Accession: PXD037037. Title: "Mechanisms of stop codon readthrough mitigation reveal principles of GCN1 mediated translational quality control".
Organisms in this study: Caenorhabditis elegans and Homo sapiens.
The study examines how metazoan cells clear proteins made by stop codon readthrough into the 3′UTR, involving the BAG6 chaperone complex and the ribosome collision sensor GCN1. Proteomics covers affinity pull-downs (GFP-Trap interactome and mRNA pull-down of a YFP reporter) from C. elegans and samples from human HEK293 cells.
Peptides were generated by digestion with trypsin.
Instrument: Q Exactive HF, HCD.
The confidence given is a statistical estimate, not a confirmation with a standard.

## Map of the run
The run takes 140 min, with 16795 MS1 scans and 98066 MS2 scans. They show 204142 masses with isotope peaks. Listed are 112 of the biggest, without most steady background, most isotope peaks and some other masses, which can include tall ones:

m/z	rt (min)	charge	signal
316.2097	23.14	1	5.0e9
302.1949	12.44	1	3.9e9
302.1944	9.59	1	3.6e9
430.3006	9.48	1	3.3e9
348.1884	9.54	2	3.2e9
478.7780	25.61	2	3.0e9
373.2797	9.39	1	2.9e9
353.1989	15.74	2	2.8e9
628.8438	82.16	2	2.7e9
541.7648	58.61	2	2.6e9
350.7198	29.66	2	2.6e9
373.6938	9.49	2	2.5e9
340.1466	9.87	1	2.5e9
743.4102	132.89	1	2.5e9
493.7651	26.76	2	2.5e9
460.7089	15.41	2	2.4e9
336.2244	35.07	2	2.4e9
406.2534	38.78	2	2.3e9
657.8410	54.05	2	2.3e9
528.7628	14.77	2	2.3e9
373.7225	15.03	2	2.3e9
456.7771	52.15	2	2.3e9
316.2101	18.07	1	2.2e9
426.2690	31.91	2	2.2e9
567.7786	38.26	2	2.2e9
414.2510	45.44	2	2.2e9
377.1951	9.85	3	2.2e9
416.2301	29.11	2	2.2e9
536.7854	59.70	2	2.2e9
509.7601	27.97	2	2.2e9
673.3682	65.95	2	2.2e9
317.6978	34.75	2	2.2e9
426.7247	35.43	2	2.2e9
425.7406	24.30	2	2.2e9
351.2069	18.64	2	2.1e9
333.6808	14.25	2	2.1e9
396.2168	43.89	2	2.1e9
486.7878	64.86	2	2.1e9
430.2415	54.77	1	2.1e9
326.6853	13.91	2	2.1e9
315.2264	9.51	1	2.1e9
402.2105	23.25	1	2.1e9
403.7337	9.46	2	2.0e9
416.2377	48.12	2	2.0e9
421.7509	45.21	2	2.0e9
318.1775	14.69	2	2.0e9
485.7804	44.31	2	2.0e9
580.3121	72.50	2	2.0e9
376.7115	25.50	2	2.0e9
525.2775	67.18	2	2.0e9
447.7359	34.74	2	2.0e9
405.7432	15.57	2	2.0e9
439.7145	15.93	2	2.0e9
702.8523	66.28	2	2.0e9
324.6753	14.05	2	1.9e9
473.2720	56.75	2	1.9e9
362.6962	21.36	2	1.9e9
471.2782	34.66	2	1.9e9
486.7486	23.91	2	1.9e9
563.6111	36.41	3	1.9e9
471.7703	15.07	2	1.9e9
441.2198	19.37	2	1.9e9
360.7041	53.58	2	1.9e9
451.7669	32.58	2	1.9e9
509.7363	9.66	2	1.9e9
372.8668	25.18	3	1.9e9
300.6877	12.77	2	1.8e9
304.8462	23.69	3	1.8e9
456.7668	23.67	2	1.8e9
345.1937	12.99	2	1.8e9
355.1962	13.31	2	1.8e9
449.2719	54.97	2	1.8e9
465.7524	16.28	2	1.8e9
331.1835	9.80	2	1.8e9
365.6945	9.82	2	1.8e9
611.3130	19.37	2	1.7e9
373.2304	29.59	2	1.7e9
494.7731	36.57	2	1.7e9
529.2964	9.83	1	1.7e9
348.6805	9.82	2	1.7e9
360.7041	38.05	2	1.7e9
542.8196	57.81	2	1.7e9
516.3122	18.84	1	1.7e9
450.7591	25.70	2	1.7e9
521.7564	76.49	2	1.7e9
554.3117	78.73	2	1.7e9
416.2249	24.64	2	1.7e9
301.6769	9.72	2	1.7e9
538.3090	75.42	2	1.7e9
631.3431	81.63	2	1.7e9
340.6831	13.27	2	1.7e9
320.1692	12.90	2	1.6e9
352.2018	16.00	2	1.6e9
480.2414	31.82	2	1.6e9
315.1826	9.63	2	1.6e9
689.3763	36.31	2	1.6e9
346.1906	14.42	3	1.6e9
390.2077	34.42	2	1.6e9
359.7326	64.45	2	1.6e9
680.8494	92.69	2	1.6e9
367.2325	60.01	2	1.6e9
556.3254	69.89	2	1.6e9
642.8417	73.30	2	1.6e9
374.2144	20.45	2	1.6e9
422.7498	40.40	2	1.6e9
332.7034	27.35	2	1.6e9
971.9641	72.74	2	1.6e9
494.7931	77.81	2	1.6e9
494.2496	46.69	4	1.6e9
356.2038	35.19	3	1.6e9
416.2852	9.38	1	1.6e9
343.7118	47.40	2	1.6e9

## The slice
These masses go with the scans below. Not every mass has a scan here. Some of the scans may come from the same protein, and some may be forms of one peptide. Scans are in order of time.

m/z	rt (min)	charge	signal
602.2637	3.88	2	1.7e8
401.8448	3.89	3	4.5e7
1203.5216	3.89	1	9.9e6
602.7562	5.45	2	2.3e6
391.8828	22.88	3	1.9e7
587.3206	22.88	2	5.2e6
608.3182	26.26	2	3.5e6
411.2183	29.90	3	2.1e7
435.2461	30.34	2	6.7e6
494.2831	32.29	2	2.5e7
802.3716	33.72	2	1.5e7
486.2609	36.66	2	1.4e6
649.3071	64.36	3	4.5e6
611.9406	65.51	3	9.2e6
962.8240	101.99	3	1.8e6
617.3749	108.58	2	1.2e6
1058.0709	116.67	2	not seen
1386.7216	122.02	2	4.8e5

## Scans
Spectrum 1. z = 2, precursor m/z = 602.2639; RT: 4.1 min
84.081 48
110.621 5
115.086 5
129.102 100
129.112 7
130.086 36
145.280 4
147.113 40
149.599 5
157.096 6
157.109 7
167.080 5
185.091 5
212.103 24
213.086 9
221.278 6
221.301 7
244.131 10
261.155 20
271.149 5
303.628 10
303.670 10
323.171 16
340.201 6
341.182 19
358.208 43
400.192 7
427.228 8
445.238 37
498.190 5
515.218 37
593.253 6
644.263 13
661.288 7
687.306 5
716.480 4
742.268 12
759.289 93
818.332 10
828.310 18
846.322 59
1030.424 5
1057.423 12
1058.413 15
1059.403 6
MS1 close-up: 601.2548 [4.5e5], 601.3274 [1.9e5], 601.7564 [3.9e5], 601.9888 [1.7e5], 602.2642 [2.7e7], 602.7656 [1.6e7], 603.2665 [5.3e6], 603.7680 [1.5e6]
Proposed peptide: RNEDEDSPNK [high]
From: Large ribosomal subunit protein eL31 (RPL31, P62899, Homo sapiens)
Matched peaks:
84.081 48 [immonium K-NH3]
110.621 5 [unassigned]
115.086 5 [unassigned]
129.102 100 [y1-H2O]
129.112 7 [a1]
130.086 36 [y1-NH3]
145.280 4 [unassigned]
147.113 40 [y1]
149.599 5 [unassigned]
157.096 6 [int SP-CO]
157.109 7 [unassigned]
167.080 5 [int SP-H2O]
185.091 5 [int SP]
212.103 24 [int PN]
213.086 9 [unassigned]
221.278 6 [unassigned]
221.301 7 [unassigned]
244.131 10 [y2-NH3]
261.155 20 [y2]
271.149 5 [b2]
303.628 10 [unassigned]
303.670 10 [unassigned]
323.171 16 [unassigned]
340.201 6 [unassigned]
341.182 19 [y3-NH3]
358.208 43 [y3]
400.192 7 [b3]
427.228 8 [y4-H2O]
445.238 37 [y4]
498.190 5 [b4-NH3]
515.218 37 [b4]
593.253 6 [unassigned]
644.263 13 [b5]
661.288 7 [unassigned]
687.306 5 [unassigned]
716.480 4 [unassigned]
742.268 12 [b6-NH3]
759.289 93 [b6]
818.332 10 [a7]
828.310 18 [b7-H2O]
846.322 59 [b7]
1030.424 5 [unassigned]
1057.423 12 [b9]
1058.413 15 [unassigned]
1059.403 6 [unassigned]

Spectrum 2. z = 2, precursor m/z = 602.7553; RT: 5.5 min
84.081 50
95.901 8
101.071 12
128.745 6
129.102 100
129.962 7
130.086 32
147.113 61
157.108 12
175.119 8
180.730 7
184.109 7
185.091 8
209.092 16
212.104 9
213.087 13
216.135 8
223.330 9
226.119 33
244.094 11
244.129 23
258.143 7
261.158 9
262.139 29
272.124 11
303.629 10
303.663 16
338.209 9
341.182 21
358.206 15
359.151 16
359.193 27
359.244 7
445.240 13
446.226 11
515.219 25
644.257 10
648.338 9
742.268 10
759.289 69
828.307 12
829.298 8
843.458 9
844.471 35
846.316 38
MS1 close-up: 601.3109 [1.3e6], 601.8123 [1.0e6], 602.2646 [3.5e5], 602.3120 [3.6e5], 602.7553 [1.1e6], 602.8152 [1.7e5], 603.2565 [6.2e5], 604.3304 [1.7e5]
Compared with scan 1, the neutral mass is about 0.98 Da heavier. The peaks in common include scan 1's b4, b5, b6, b7 and y1. Shifted by that mass: that scan's y2 to 262.139, y3 to 359.193, y4 to 446.226.
Proposed peptide: RNEDEDSPN[+0.9840]K [fairly high]
From: Large ribosomal subunit protein eL31 (RPL31, P62899, Homo sapiens)
Matched peaks:
84.081 50 [immonium K-NH3]
95.901 8 [unassigned]
101.071 12 [unassigned]
128.745 6 [unassigned]
129.102 100 [y1-H2O]
129.962 7 [unassigned]
130.086 32 [y1-NH3]
147.113 61 [y1]
157.108 12 [unassigned]
175.119 8 [unassigned]
180.730 7 [unassigned]
184.109 7 [unassigned]
185.091 8 [unassigned]
209.092 16 [unassigned]
212.104 9 [unassigned]
213.087 13 [unassigned]
216.135 8 [unassigned]
223.330 9 [unassigned]
226.119 33 [unassigned]
244.094 11 [unassigned]
244.129 23 [y2-H2O]
258.143 7 [unassigned]
261.158 9 [unassigned]
262.139 29 [y2]
272.124 11 [y5-H2O(2+)]
303.629 10 [unassigned]
303.663 16 [unassigned]
338.209 9 [unassigned]
341.182 21 [y3-H2O]
358.206 15 [unassigned]
359.151 16 [unassigned]
359.193 27 [y3]
359.244 7 [unassigned]
445.240 13 [unassigned]
446.226 11 [y4]
515.219 25 [b4]
644.257 10 [b5]
648.338 9 [unassigned]
742.268 10 [b6-NH3]
759.289 69 [b6]
828.307 12 [b7-H2O]
829.298 8 [b7-NH3]
843.458 9 [unassigned]
844.471 35 [unassigned]
846.316 38 [b7]

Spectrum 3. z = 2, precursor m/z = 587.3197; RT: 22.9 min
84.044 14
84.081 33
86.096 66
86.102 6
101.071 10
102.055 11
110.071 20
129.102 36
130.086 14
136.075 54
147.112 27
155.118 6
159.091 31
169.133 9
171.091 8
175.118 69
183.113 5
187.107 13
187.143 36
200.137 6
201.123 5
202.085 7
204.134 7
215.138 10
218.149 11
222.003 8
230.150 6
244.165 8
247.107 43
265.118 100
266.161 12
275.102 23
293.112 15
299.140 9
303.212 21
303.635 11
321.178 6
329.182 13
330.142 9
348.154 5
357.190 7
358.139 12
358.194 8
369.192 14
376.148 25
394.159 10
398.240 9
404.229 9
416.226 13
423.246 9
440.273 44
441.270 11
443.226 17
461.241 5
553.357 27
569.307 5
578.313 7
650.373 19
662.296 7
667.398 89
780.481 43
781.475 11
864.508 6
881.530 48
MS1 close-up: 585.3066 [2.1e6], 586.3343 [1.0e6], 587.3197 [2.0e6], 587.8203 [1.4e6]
Proposed peptide: EYTINIHKR [high]
From: Large ribosomal subunit protein eL31 (RPL31, P62899, Homo sapiens)
Matched peaks:
84.044 14 [immonium E-H2O]
84.081 33 [immonium K-NH3]
86.096 66 [immonium L/I]
86.102 6 [unassigned]
101.071 10 [unassigned]
102.055 11 [a1]
110.071 20 [immonium H]
129.102 36 [unassigned]
130.086 14 [unassigned]
136.075 54 [immonium Y]
147.112 27 [unassigned]
155.118 6 [unassigned]
159.091 31 [unassigned]
169.133 9 [unassigned]
171.091 8 [unassigned]
175.118 69 [y1]
183.113 5 [unassigned]
187.107 13 [unassigned]
187.143 36 [int TI-CO]
200.137 6 [unassigned]
201.123 5 [unassigned]
202.085 7 [unassigned]
204.134 7 [unassigned]
215.138 10 [int TI]
218.149 11 [unassigned]
222.003 8 [unassigned]
230.150 6 [unassigned]
244.165 8 [unassigned]
247.107 43 [unassigned]
265.118 100 [a2]
266.161 12 [int HK]
275.102 23 [b2-H2O]
293.112 15 [b2]
299.140 9 [unassigned]
303.212 21 [y2]
303.635 11 [unassigned]
321.178 6 [unassigned]
329.182 13 [int TIN]
330.142 9 [unassigned]
348.154 5 [unassigned]
357.190 7 [unassigned]
358.139 12 [unassigned]
358.194 8 [unassigned]
369.192 14 [unassigned]
376.148 25 [b3-H2O]
394.159 10 [b3]
398.240 9 [unassigned]
404.229 9 [unassigned]
416.226 13 [unassigned]
423.246 9 [y3-NH3]
440.273 44 [y3]
441.270 11 [y7(2+)]
443.226 17 [unassigned]
461.241 5 [unassigned]
553.357 27 [y4]
569.307 5 [unassigned]
578.313 7 [precursor-H2O(2+)]
650.373 19 [y5-NH3]
662.296 7 [unassigned]
667.398 89 [y5]
780.481 43 [y6]
781.475 11 [unassigned]
864.508 6 [y7-NH3]
881.530 48 [y7]

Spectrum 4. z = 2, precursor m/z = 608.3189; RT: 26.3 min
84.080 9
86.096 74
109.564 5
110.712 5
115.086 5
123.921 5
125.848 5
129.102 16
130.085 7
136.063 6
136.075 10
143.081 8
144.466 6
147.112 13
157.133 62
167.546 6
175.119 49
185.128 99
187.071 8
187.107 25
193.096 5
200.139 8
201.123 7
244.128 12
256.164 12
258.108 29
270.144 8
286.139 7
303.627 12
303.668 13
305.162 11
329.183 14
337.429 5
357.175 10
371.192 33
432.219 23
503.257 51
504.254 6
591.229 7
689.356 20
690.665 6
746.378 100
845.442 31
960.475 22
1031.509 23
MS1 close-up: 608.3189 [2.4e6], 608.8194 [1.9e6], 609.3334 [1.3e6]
Proposed peptide: LAADVGK[+58.0055]AGAER [medium]
From: ADP/ATP translocase 2 (SLC25A5, P05141, Homo sapiens), if the peptide is right
Matched peaks:
84.080 9 [unassigned]
86.096 74 [immonium L/I]
109.564 5 [unassigned]
110.712 5 [unassigned]
115.086 5 [int AA-CO]
123.921 5 [unassigned]
125.848 5 [unassigned]
129.102 16 [unassigned]
130.085 7 [unassigned]
136.063 6 [unassigned]
136.075 10 [unassigned]
143.081 8 [int AA]
144.466 6 [unassigned]
147.112 13 [unassigned]
157.133 62 [a2]
167.546 6 [unassigned]
175.119 49 [y1]
185.128 99 [b2]
187.071 8 [int AD]
187.107 25 [unassigned]
193.096 5 [unassigned]
200.139 8 [unassigned]
201.123 7 [unassigned]
244.128 12 [int GK[+58.0055]]
256.164 12 [b3]
258.108 29 [int AAD]
270.144 8 [unassigned]
286.139 7 [int ADV]
303.627 12 [unassigned]
303.668 13 [unassigned]
305.162 11 [unassigned]
329.183 14 [unassigned]
337.429 5 [unassigned]
357.175 10 [int AADV]
371.192 33 [b4]
432.219 23 [y4]
503.257 51 [y5]
504.254 6 [unassigned]
591.229 7 [unassigned]
689.356 20 [y6]
690.665 6 [unassigned]
746.378 100 [y7]
845.442 31 [y8]
960.475 22 [y9]
1031.509 23 [y10]

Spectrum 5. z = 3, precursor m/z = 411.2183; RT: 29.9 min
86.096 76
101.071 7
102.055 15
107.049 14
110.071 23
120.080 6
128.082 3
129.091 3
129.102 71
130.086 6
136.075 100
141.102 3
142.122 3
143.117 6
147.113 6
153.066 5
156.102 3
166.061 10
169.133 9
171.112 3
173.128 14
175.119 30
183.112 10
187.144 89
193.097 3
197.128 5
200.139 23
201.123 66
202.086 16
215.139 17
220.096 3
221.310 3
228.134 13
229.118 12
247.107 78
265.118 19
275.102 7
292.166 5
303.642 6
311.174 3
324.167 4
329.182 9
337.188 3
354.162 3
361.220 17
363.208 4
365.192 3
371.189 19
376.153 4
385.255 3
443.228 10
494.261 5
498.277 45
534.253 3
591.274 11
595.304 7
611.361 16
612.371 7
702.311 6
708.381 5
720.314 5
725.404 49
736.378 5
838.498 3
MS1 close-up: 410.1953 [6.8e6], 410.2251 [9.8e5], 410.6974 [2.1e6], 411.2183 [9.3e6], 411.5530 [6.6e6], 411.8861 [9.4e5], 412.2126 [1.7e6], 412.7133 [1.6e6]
Relative to scan 3, the neutral mass is about 58.01 Da heavier. The peaks in common include that scan's y1. Shifted by that mass: scan 3's y2 to 361.220, y3 to 498.277, y4 to 611.361, y5 to 725.404.
Proposed peptide: EYTINIHK[+58.0055]R [medium]
From: Large ribosomal subunit protein eL31 (RPL31, P62899, Homo sapiens), if the peptide is right
Matched peaks:
86.096 76 [immonium L/I]
101.071 7 [unassigned]
102.055 15 [a1]
107.049 14 [unassigned]
110.071 23 [immonium H]
120.080 6 [unassigned]
128.082 3 [unassigned]
129.091 3 [unassigned]
129.102 71 [unassigned]
130.086 6 [unassigned]
136.075 100 [immonium Y]
141.102 3 [unassigned]
142.122 3 [unassigned]
143.117 6 [unassigned]
147.113 6 [unassigned]
153.066 5 [unassigned]
156.102 3 [unassigned]
166.061 10 [unassigned]
169.133 9 [unassigned]
171.112 3 [unassigned]
173.128 14 [unassigned]
175.119 30 [y1]
183.112 10 [unassigned]
187.144 89 [unassigned]
193.097 3 [unassigned]
197.128 5 [unassigned]
200.139 23 [unassigned]
201.123 66 [unassigned]
202.086 16 [unassigned]
215.139 17 [unassigned]
220.096 3 [unassigned]
221.310 3 [unassigned]
228.134 13 [unassigned]
229.118 12 [unassigned]
247.107 78 [unassigned]
265.118 19 [a2]
275.102 7 [b2-H2O]
292.166 5 [unassigned]
303.642 6 [unassigned]
311.174 3 [unassigned]
324.167 4 [unassigned]
329.182 9 [int TIN]
337.188 3 [unassigned]
354.162 3 [unassigned]
361.220 17 [y2]
363.208 4 [y5(2+)]
365.192 3 [int NIH]
371.189 19 [unassigned]
376.153 4 [b3-H2O]
385.255 3 [unassigned]
443.228 10 [unassigned]
494.261 5 [unassigned]
498.277 45 [y3]
534.253 3 [unassigned]
591.274 11 [unassigned]
595.304 7 [unassigned]
611.361 16 [y4]
612.371 7 [unassigned]
702.311 6 [unassigned]
708.381 5 [y5-NH3]
720.314 5 [unassigned]
725.404 49 [y5]
736.378 5 [unassigned]
838.498 3 [unassigned]

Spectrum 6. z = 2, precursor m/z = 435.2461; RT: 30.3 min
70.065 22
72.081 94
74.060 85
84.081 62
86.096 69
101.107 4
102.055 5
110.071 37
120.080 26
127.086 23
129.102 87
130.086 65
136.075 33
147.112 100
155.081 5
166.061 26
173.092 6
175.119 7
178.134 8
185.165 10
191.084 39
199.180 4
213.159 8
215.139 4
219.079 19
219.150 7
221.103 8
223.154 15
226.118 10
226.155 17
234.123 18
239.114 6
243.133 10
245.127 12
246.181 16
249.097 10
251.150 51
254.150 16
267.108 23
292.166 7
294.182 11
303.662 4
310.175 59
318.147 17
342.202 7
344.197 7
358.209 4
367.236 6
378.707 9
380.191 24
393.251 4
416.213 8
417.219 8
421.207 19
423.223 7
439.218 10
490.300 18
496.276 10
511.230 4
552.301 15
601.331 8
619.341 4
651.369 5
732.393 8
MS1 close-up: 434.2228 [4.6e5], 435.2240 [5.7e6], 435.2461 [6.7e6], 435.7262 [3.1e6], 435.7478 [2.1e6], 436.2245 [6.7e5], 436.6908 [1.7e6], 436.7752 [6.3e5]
Proposed peptide: LHEPFVK [high]
From: Coiled-coil domain-containing protein 138 (CCDC138, Q96M89, Homo sapiens)
Matched peaks:
70.065 22 [immonium P]
72.081 94 [immonium V]
74.060 85 [unassigned]
84.081 62 [immonium K-NH3]
86.096 69 [immonium L/I]
101.107 4 [immonium K]
102.055 5 [immonium E]
110.071 37 [immonium H]
120.080 26 [immonium F]
127.086 23 [unassigned]
129.102 87 [y1-H2O]
130.086 65 [y1-NH3]
136.075 33 [unassigned]
147.112 100 [y1]
155.081 5 [unassigned]
166.061 26 [unassigned]
173.092 6 [unassigned]
175.119 7 [unassigned]
178.134 8 [unassigned]
185.165 10 [unassigned]
191.084 39 [unassigned]
199.180 4 [unassigned]
213.159 8 [unassigned]
215.139 4 [unassigned]
219.079 19 [unassigned]
219.150 7 [unassigned]
221.103 8 [unassigned]
223.154 15 [a2]
226.118 10 [unassigned]
226.155 17 [unassigned]
234.123 18 [unassigned]
239.114 6 [int HE-CO]
243.133 10 [unassigned]
245.127 12 [int PF]
246.181 16 [y2]
249.097 10 [int HE-H2O]
251.150 51 [b2]
254.150 16 [unassigned]
267.108 23 [int HE]
292.166 7 [unassigned]
294.182 11 [unassigned]
303.662 4 [unassigned]
310.175 59 [y5(2+)]
318.147 17 [unassigned]
342.202 7 [unassigned]
344.197 7 [int PFV]
358.209 4 [unassigned]
367.236 6 [unassigned]
378.707 9 [y6(2+)]
380.191 24 [b3]
393.251 4 [y3]
416.213 8 [unassigned]
417.219 8 [unassigned]
421.207 19 [unassigned]
423.223 7 [unassigned]
439.218 10 [unassigned]
490.300 18 [y4]
496.276 10 [unassigned]
511.230 4 [int HEPF]
552.301 15 [unassigned]
601.331 8 [y5-H2O]
619.341 4 [y5]
651.369 5 [unassigned]
732.393 8 [unassigned]

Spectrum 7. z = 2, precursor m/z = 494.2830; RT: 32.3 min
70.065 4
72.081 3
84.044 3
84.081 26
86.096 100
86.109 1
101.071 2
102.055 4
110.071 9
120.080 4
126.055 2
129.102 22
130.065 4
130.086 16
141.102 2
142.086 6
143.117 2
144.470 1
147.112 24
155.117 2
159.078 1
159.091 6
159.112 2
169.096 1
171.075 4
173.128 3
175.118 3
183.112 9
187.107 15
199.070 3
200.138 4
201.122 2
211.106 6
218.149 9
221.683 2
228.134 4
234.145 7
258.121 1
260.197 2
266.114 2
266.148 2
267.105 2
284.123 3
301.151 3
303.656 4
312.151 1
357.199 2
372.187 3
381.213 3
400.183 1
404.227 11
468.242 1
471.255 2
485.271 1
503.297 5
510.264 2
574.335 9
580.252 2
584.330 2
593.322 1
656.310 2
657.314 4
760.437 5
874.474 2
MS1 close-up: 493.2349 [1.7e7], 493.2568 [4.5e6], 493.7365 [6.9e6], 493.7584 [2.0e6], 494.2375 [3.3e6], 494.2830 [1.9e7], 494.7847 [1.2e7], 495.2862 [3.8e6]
Proposed peptide: LNK[+58.0055]AVWAK [medium]
From: Large ribosomal subunit protein eL31 (RPL31, P62899, Homo sapiens), if the peptide is right
Matched peaks:
70.065 4 [unassigned]
72.081 3 [immonium V]
84.044 3 [unassigned]
84.081 26 [immonium K-NH3]
86.096 100 [immonium L/I]
86.109 1 [unassigned]
101.071 2 [unassigned]
102.055 4 [unassigned]
110.071 9 [unassigned]
120.080 4 [unassigned]
126.055 2 [unassigned]
129.102 22 [y1-H2O]
130.065 4 [unassigned]
130.086 16 [y1-NH3]
141.102 2 [unassigned]
142.086 6 [unassigned]
143.117 2 [unassigned]
144.470 1 [unassigned]
147.112 24 [y1]
155.117 2 [unassigned]
159.078 1 [unassigned]
159.091 6 [immonium W]
159.112 2 [unassigned]
169.096 1 [unassigned]
171.075 4 [unassigned]
173.128 3 [unassigned]
175.118 3 [unassigned]
183.112 9 [unassigned]
187.107 15 [unassigned]
199.070 3 [unassigned]
200.138 4 [a2]
201.122 2 [y2-NH3]
211.106 6 [b2-NH3]
218.149 9 [y2]
221.683 2 [unassigned]
228.134 4 [b2]
234.145 7 [unassigned]
258.121 1 [int WA]
260.197 2 [unassigned]
266.114 2 [unassigned]
266.148 2 [unassigned]
267.105 2 [unassigned]
284.123 3 [unassigned]
301.151 3 [int NK[+58.0055]]
303.656 4 [unassigned]
312.151 1 [unassigned]
357.199 2 [unassigned]
372.187 3 [int NK[+58.0055]A]
381.213 3 [unassigned]
400.183 1 [unassigned]
404.227 11 [y3]
468.242 1 [b4-NH3]
471.255 2 [int NK[+58.0055]AV]
485.271 1 [b4]
503.297 5 [y4]
510.264 2 [unassigned]
574.335 9 [y5]
580.252 2 [unassigned]
584.330 2 [unassigned]
593.322 1 [unassigned]
656.310 2 [unassigned]
657.314 4 [unassigned]
760.437 5 [y6]
874.474 2 [y7]

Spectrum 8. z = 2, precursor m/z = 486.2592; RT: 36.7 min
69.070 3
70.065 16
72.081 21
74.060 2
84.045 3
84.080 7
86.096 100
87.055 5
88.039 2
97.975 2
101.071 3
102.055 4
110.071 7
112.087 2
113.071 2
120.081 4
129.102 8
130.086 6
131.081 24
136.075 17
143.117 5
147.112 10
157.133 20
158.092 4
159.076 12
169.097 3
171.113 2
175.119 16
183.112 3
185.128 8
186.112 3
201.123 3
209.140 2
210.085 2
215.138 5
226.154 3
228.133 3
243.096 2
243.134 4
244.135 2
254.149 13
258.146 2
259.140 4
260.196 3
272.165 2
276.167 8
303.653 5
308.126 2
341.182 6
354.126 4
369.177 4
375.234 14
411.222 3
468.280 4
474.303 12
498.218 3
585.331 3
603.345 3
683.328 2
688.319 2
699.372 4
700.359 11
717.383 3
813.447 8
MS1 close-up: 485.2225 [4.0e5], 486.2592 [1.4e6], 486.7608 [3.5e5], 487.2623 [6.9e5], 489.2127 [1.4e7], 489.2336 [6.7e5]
Proposed peptide: SAIN[-17.0265]EVVTR [medium]
From: Large ribosomal subunit protein eL31 (RPL31, P62899, Homo sapiens), if the peptide is right
Matched peaks:
69.070 3 [unassigned]
70.065 16 [unassigned]
72.081 21 [immonium V]
74.060 2 [immonium T]
84.045 3 [immonium E-H2O]
84.080 7 [unassigned]
86.096 100 [immonium L/I]
87.055 5 [unassigned]
88.039 2 [unassigned]
97.975 2 [unassigned]
101.071 3 [unassigned]
102.055 4 [immonium E]
110.071 7 [unassigned]
112.087 2 [immonium R-NH3]
113.071 2 [unassigned]
120.081 4 [unassigned]
129.102 8 [unassigned]
130.086 6 [unassigned]
131.081 24 [a2]
136.075 17 [unassigned]
143.117 5 [unassigned]
147.112 10 [unassigned]
157.133 20 [int AI-CO]
158.092 4 [y1-NH3]
159.076 12 [b2]
169.097 3 [unassigned]
171.113 2 [unassigned]
175.119 16 [y1]
183.112 3 [int VT-H2O]
185.128 8 [int AI]
186.112 3 [unassigned]
201.123 3 [int VT]
209.140 2 [unassigned]
210.085 2 [unassigned]
215.138 5 [unassigned]
226.154 3 [unassigned]
228.133 3 [unassigned]
243.096 2 [unassigned]
243.134 4 [unassigned]
244.135 2 [unassigned]
254.149 13 [b3-H2O]
258.146 2 [unassigned]
259.140 4 [y2-NH3]
260.196 3 [unassigned]
272.165 2 [unassigned]
276.167 8 [y2]
303.653 5 [unassigned]
308.126 2 [unassigned]
341.182 6 [a4]
354.126 4 [unassigned]
369.177 4 [b4]
375.234 14 [y3]
411.222 3 [unassigned]
468.280 4 [unassigned]
474.303 12 [y4]
498.218 3 [b5]
585.331 3 [y5-H2O]
603.345 3 [y5]
683.328 2 [y6-NH3]
688.319 2 [unassigned]
699.372 4 [unassigned]
700.359 11 [y6]
717.383 3 [unassigned]
813.447 8 [y7]

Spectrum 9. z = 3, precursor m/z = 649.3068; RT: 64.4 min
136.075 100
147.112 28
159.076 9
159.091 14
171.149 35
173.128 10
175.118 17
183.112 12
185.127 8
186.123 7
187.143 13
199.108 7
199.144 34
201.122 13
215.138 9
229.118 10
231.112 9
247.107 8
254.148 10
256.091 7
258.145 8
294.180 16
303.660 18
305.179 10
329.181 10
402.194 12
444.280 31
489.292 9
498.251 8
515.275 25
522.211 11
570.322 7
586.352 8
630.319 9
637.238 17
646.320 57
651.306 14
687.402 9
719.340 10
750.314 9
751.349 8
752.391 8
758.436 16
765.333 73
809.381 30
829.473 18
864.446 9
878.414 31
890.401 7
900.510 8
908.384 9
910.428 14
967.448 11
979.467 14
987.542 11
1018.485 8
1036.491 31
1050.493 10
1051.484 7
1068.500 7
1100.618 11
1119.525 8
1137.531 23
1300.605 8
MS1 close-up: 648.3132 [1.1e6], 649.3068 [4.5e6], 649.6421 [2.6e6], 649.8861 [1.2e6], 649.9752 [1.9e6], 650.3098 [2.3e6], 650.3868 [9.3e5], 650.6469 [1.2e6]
Proposed peptide: KGTDIMYTGTLDC[+57.0215]WR[+0.9840]K [fairly high]
From: ADP/ATP translocase 2 (SLC25A5, P05141, Homo sapiens)
Matched peaks:
136.075 100 [immonium Y]
147.112 28 [y1]
159.076 9 [int GT]
159.091 14 [immonium W]
171.149 35 [unassigned]
173.128 10 [unassigned]
175.118 17 [unassigned]
183.112 12 [unassigned]
185.127 8 [unassigned]
186.123 7 [b2]
187.143 13 [int TL-CO]
199.108 7 [unassigned]
199.144 34 [unassigned]
201.122 13 [int DI-CO]
215.138 9 [int TL]
229.118 10 [int DI]
231.112 9 [unassigned]
247.107 8 [unassigned]
254.148 10 [unassigned]
256.091 7 [unassigned]
258.145 8 [b5(2+)]
294.180 16 [unassigned]
303.660 18 [unassigned]
305.179 10 [unassigned]
329.181 10 [unassigned]
402.194 12 [b4]
444.280 31 [unassigned]
489.292 9 [unassigned]
498.251 8 [b5-NH3]
515.275 25 [b5]
522.211 11 [unassigned]
570.322 7 [unassigned]
586.352 8 [unassigned]
630.319 9 [unassigned]
637.238 17 [unassigned]
646.320 57 [b6]
651.306 14 [unassigned]
687.402 9 [unassigned]
719.340 10 [unassigned]
750.314 9 [unassigned]
751.349 8 [unassigned]
752.391 8 [unassigned]
758.436 16 [unassigned]
765.333 73 [y5]
809.381 30 [b7]
829.473 18 [unassigned]
864.446 9 [unassigned]
878.414 31 [y6]
890.401 7 [unassigned]
900.510 8 [unassigned]
908.384 9 [unassigned]
910.428 14 [b8]
967.448 11 [b9]
979.467 14 [y7]
987.542 11 [unassigned]
1018.485 8 [y8-H2O]
1036.491 31 [y8]
1050.493 10 [b10-H2O]
1051.484 7 [b10-NH3]
1068.500 7 [b10]
1100.618 11 [unassigned]
1119.525 8 [y9-H2O]
1137.531 23 [y9]
1300.605 8 [y10]

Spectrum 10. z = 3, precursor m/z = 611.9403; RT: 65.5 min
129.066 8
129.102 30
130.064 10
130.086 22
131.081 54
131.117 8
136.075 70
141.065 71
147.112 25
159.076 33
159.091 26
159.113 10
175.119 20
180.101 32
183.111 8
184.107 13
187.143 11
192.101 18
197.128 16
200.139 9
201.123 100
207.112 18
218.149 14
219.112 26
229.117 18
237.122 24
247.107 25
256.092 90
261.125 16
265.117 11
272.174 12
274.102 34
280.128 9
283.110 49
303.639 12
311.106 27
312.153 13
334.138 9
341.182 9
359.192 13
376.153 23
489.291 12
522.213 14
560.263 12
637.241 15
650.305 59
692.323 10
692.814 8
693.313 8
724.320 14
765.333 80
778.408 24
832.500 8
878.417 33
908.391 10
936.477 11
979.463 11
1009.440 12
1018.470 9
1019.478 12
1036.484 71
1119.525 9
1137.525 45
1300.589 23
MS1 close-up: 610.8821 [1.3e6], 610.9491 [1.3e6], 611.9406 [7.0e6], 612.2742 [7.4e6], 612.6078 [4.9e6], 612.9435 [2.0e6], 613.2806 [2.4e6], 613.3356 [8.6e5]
Compared with scan 9, this peptide measures about 112.10 Da lighter. Recurring here: scan 9's y1, y5, y6, y7, y8, y9 and y10.
Proposed peptide: GTDIM[+15.9949]YTGTLDC[+57.0215]WR[+0.9840]K [medium]
From: ADP/ATP translocase 2 (SLC25A5, P05141, Homo sapiens), if the peptide is right
Matched peaks:
129.066 8 [unassigned]
129.102 30 [y1-H2O]
130.064 10 [unassigned]
130.086 22 [y1-NH3]
131.081 54 [a2]
131.117 8 [unassigned]
136.075 70 [immonium Y]
141.065 71 [b2-H2O]
147.112 25 [y1]
159.076 33 [b2]
159.091 26 [immonium W]
159.113 10 [unassigned]
175.119 20 [unassigned]
180.101 32 [unassigned]
183.111 8 [unassigned]
184.107 13 [unassigned]
187.143 11 [unassigned]
192.101 18 [unassigned]
197.128 16 [unassigned]
200.139 9 [unassigned]
201.123 100 [int DI-CO]
207.112 18 [unassigned]
218.149 14 [unassigned]
219.112 26 [unassigned]
229.117 18 [int DI]
237.122 24 [int YT-CO]
247.107 25 [int YT-H2O]
256.092 90 [b3-H2O]
261.125 16 [int IM[+15.9949]]
265.117 11 [int YT]
272.174 12 [unassigned]
274.102 34 [b3]
280.128 9 [unassigned]
283.110 49 [int M[+15.9949]Y-CO]
303.639 12 [unassigned]
311.106 27 [int M[+15.9949]Y]
312.153 13 [unassigned]
334.138 9 [unassigned]
341.182 9 [unassigned]
359.192 13 [unassigned]
376.153 23 [int DIM[+15.9949]]
489.291 12 [unassigned]
522.213 14 [unassigned]
560.263 12 [y9-H2O(2+)]
637.241 15 [unassigned]
650.305 59 [y4]
692.323 10 [y11-CH4SO(2+)]
692.814 8 [unassigned]
693.313 8 [unassigned]
724.320 14 [y11(2+)]
765.333 80 [y5]
778.408 24 [unassigned]
832.500 8 [unassigned]
878.417 33 [y6]
908.391 10 [unassigned]
936.477 11 [unassigned]
979.463 11 [y7]
1009.440 12 [unassigned]
1018.470 9 [y8-H2O]
1019.478 12 [y8-H2O+i]
1036.484 71 [y8]
1119.525 9 [y9-H2O]
1137.525 45 [y9]
1300.589 23 [y10]

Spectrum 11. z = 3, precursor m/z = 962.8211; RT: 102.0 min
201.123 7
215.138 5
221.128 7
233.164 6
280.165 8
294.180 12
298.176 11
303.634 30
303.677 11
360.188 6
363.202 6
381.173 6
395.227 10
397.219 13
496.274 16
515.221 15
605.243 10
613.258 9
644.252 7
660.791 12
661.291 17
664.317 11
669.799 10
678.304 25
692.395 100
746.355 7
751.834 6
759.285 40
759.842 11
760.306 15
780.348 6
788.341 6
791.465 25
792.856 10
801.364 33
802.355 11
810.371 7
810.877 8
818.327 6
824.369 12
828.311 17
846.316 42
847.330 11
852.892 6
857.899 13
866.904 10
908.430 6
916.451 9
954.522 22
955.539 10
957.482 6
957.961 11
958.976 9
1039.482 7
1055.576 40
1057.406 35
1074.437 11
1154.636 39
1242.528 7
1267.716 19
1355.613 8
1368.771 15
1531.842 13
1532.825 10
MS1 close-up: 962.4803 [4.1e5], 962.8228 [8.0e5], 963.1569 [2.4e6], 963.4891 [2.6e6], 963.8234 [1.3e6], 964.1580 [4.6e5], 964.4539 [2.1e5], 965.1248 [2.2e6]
Compared with scan 1, this peptide measures about 1682.93 Da heavier. Shared peaks include that scan's b4, b5, b6, b7 and b9.
Proposed peptide: RNEDEDSPNK[+57.0215]LYTLVTYVPVTTFK [fairly high]
From: Large ribosomal subunit protein eL31 (RPL31, P62899, Homo sapiens)
Matched peaks:
201.123 7 [int VT]
215.138 5 [int TL]
221.128 7 [unassigned]
233.164 6 [unassigned]
280.165 8 [unassigned]
294.180 12 [y2]
298.176 11 [y5(2+)]
303.634 30 [unassigned]
303.677 11 [unassigned]
360.188 6 [int YVP]
363.202 6 [unassigned]
381.173 6 [unassigned]
395.227 10 [y3]
397.219 13 [int PNK[+57.0215]]
496.274 16 [y4]
515.221 15 [b4]
605.243 10 [unassigned]
613.258 9 [b10-NH3(2+)]
644.252 7 [b5]
660.791 12 [unassigned]
661.291 17 [unassigned]
664.317 11 [unassigned]
669.799 10 [b11-NH3(2+)]
678.304 25 [b11(2+)]
692.395 100 [y6]
746.355 7 [unassigned]
751.834 6 [unassigned]
759.285 40 [b6]
759.842 11 [b12(2+)]
760.306 15 [unassigned]
780.348 6 [unassigned]
788.341 6 [unassigned]
791.465 25 [y7]
792.856 10 [unassigned]
801.364 33 [b13-H2O(2+)]
802.355 11 [unassigned]
810.371 7 [b13(2+)]
810.877 8 [b13(2+)+i]
818.327 6 [a7]
824.369 12 [unassigned]
828.311 17 [b7-H2O]
846.316 42 [b7]
847.330 11 [unassigned]
852.892 6 [unassigned]
857.899 13 [b14-H2O(2+)]
866.904 10 [b14(2+)]
908.430 6 [unassigned]
916.451 9 [b15(2+)]
954.522 22 [y8]
955.539 10 [unassigned]
957.482 6 [unassigned]
957.961 11 [b16-H2O(2+)]
958.976 9 [unassigned]
1039.482 7 [b17-H2O(2+)]
1055.576 40 [y9]
1057.406 35 [b9]
1074.437 11 [unassigned]
1154.636 39 [y10]
1242.528 7 [b10]
1267.716 19 [y11]
1355.613 8 [b11]
1368.771 15 [y12]
1531.842 13 [y13]
1532.825 10 [unassigned]

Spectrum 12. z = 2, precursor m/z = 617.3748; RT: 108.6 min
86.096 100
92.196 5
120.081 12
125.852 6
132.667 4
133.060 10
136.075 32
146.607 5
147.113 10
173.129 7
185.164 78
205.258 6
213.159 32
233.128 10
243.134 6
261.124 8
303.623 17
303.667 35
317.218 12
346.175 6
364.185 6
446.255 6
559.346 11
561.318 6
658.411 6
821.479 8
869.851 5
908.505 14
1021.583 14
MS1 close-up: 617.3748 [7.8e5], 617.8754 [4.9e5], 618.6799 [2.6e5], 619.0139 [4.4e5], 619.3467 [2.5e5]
Proposed peptide: LVLSYVLEGLK [high]
From: Erythroid differentiation-related factor 1 (EDRF1, Q3B7T1, Homo sapiens)
Matched peaks:
86.096 100 [immonium L/I]
92.196 5 [unassigned]
120.081 12 [unassigned]
125.852 6 [unassigned]
132.667 4 [unassigned]
133.060 10 [unassigned]
136.075 32 [immonium Y]
146.607 5 [unassigned]
147.113 10 [y1]
173.129 7 [unassigned]
185.164 78 [a2]
205.258 6 [unassigned]
213.159 32 [b2]
233.128 10 [unassigned]
243.134 6 [int LE]
261.124 8 [unassigned]
303.623 17 [unassigned]
303.667 35 [unassigned]
317.218 12 [y3]
346.175 6 [int LSY-H2O]
364.185 6 [int LSY]
446.255 6 [y4]
559.346 11 [y5]
561.318 6 [unassigned]
658.411 6 [y6]
821.479 8 [y7]
869.851 5 [unassigned]
908.505 14 [y8]
1021.583 14 [y9]

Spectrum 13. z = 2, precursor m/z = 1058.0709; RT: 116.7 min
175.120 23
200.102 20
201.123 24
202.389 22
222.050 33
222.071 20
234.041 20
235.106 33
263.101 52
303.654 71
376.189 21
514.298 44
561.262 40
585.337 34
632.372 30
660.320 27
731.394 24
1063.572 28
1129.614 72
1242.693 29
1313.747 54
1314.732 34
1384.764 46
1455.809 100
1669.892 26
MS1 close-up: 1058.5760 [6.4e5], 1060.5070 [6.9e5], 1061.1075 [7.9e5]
Proposed peptide: DFLAGGVAAAISK[+58.0055]TAVAPIER [medium]
From: ADP/ATP translocase 2 (SLC25A5, P05141, Homo sapiens), if the peptide is right
Matched peaks:
175.120 23 [y1]
200.102 20 [unassigned]
201.123 24 [int IS]
202.389 22 [unassigned]
222.050 33 [unassigned]
222.071 20 [unassigned]
234.041 20 [unassigned]
235.106 33 [a2]
263.101 52 [b2]
303.654 71 [unassigned]
376.189 21 [b3]
514.298 44 [y4]
561.262 40 [b6]
585.337 34 [y5]
632.372 30 [unassigned]
660.320 27 [unassigned]
731.394 24 [unassigned]
1063.572 28 [unassigned]
1129.614 72 [y10]
1242.693 29 [y11]
1313.747 54 [y12]
1314.732 34 [unassigned]
1384.764 46 [y13]
1455.809 100 [y14]
1669.892 26 [unassigned]

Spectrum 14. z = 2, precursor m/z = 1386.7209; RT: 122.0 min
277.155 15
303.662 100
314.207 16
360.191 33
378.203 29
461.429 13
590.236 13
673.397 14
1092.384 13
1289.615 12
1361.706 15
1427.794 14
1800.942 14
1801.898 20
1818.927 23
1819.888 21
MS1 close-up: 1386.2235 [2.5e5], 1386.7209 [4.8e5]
Proposed peptide: LYTLVTYVPVTTFKNLQTVNVDEN selected as M+1 [low]; else LYTLVTYVPVTTFKN[+0.9840]LQTVNVDEN [very low]
Either deamidation, or the instrument picked a heavier isotope.
From: Large ribosomal subunit protein eL31 (RPL31, P62899, Homo sapiens), if the peptide is right
Matched peaks (first sequence):
277.155 15 [b2]
303.662 100 [unassigned]
314.207 16 [int TLV]
360.191 33 [b3-H2O]
378.203 29 [b3]
461.429 13 [unassigned]
590.236 13 [y5]
673.397 14 [b6-H2O]
1092.384 13 [unassigned]
1289.615 12 [unassigned]
1361.706 15 [unassigned]
1427.794 14 [unassigned]
1800.942 14 [y16-H2O]
1801.898 20 [y16-NH3]
1818.927 23 [y16]
1819.888 21 [unassigned]

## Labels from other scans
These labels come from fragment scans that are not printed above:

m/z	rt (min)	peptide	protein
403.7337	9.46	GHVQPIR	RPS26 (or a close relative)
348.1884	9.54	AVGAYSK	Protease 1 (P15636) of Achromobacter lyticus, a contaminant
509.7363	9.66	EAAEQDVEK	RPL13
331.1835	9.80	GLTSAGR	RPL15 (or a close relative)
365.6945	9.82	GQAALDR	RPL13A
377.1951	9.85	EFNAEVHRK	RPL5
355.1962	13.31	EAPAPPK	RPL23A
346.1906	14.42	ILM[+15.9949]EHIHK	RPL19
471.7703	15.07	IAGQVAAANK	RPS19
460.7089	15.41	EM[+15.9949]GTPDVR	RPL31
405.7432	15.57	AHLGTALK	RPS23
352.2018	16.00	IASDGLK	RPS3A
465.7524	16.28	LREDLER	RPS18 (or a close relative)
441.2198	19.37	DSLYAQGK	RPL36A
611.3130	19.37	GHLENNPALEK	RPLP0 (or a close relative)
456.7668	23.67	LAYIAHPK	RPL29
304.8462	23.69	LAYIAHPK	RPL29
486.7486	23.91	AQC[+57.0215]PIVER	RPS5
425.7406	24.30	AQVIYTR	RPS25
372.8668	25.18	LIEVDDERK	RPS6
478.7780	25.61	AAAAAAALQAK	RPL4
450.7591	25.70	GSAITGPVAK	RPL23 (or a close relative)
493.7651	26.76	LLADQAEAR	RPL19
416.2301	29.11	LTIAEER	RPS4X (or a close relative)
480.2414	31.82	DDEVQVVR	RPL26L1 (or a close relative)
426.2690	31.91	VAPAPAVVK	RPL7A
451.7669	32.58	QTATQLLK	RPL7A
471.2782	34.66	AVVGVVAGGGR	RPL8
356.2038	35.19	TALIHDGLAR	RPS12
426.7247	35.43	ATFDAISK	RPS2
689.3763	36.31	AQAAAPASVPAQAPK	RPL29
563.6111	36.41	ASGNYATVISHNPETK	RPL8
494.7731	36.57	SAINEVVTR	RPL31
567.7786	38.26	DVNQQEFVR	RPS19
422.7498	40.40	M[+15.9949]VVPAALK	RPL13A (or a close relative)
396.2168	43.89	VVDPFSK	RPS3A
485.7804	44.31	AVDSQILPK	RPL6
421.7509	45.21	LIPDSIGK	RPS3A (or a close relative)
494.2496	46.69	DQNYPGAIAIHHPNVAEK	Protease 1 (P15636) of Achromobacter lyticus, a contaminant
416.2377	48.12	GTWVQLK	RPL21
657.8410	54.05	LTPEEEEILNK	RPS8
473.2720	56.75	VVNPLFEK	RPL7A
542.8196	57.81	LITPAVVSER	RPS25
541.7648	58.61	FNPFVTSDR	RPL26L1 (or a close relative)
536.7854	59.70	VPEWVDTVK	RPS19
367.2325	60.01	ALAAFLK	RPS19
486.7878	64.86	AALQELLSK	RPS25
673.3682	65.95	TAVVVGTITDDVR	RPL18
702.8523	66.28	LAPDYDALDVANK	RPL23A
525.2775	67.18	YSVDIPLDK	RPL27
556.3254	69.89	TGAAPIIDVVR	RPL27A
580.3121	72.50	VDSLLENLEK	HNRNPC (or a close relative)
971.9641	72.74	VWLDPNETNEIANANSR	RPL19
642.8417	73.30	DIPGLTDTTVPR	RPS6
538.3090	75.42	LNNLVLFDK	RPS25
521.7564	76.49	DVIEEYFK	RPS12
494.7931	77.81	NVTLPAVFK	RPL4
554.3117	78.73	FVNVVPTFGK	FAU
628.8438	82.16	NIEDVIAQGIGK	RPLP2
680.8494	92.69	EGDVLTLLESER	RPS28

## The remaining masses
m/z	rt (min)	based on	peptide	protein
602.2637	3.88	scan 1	RNEDEDSPNK	RPL31
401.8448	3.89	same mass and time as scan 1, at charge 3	RNEDEDSPNK	RPL31
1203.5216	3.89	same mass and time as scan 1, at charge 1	RNEDEDSPNK	RPL31
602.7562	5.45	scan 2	RNEDEDSPN[+0.9840]K	RPL31
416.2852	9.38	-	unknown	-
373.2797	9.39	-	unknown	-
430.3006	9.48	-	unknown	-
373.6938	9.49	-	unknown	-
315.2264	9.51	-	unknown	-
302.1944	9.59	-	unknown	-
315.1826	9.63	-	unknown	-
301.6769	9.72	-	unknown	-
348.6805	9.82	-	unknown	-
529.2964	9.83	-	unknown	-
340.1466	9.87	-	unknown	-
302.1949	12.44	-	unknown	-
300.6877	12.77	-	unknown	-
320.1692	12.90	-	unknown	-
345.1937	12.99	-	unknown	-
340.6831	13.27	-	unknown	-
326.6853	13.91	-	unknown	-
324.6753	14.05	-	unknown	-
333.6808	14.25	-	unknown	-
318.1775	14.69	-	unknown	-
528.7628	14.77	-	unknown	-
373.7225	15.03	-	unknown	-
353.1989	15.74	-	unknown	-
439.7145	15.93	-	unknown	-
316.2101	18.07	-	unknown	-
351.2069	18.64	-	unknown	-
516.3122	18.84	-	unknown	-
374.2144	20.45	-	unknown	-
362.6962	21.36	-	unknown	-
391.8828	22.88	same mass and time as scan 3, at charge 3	EYTINIHKR	RPL31
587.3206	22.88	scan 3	EYTINIHKR	RPL31
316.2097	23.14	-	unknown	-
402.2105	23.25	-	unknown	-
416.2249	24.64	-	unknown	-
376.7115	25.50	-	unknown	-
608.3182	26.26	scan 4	LAADVGK[+58.0055]AGAER (uncertain)	SLC25A5, if the peptide is right
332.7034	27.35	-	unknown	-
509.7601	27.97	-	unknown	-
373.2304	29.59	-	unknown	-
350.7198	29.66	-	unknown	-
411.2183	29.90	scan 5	EYTINIHK[+58.0055]R (uncertain)	RPL31, if the peptide is right
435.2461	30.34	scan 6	LHEPFVK	CCDC138
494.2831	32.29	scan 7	LNK[+58.0055]AVWAK (uncertain)	RPL31, if the peptide is right
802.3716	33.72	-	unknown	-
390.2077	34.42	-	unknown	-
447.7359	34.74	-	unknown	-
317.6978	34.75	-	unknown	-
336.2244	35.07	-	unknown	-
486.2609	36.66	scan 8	SAIN[-17.0265]EVVTR (uncertain)	RPL31, if the peptide is right
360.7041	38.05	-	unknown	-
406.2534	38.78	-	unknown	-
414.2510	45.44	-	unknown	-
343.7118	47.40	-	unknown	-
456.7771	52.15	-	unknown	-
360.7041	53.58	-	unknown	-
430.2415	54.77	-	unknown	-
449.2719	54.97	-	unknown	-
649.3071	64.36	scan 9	KGTDIMYTGTLDC[+57.0215]WR[+0.9840]K	SLC25A5
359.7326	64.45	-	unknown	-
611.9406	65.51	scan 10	GTDIM[+15.9949]YTGTLDC[+57.0215]WR[+0.9840]K (uncertain)	SLC25A5, if the peptide is right
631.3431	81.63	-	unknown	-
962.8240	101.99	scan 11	RNEDEDSPNK[+57.0215]LYTLVTYVPVTTFK	RPL31
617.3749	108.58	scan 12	LVLSYVLEGLK	EDRF1
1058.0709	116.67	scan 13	DFLAGGVAAAISK[+58.0055]TAVAPIER (uncertain)	SLC25A5, if the peptide is right
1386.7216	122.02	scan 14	LYTLVTYVPVTTFKNLQTVNVDEN selected as M+1 (only a guess)	RPL31, if the peptide is right
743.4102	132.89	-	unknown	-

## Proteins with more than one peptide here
- Scans 1, 2, 3 and 11: 3 peptides of Large ribosomal subunit protein eL31 (RPL31, P62899, Homo sapiens). These scans cover residues 24-32 and 92-115 of its 125 residues. Scans 5, 7, 8 and 14 may belong here too.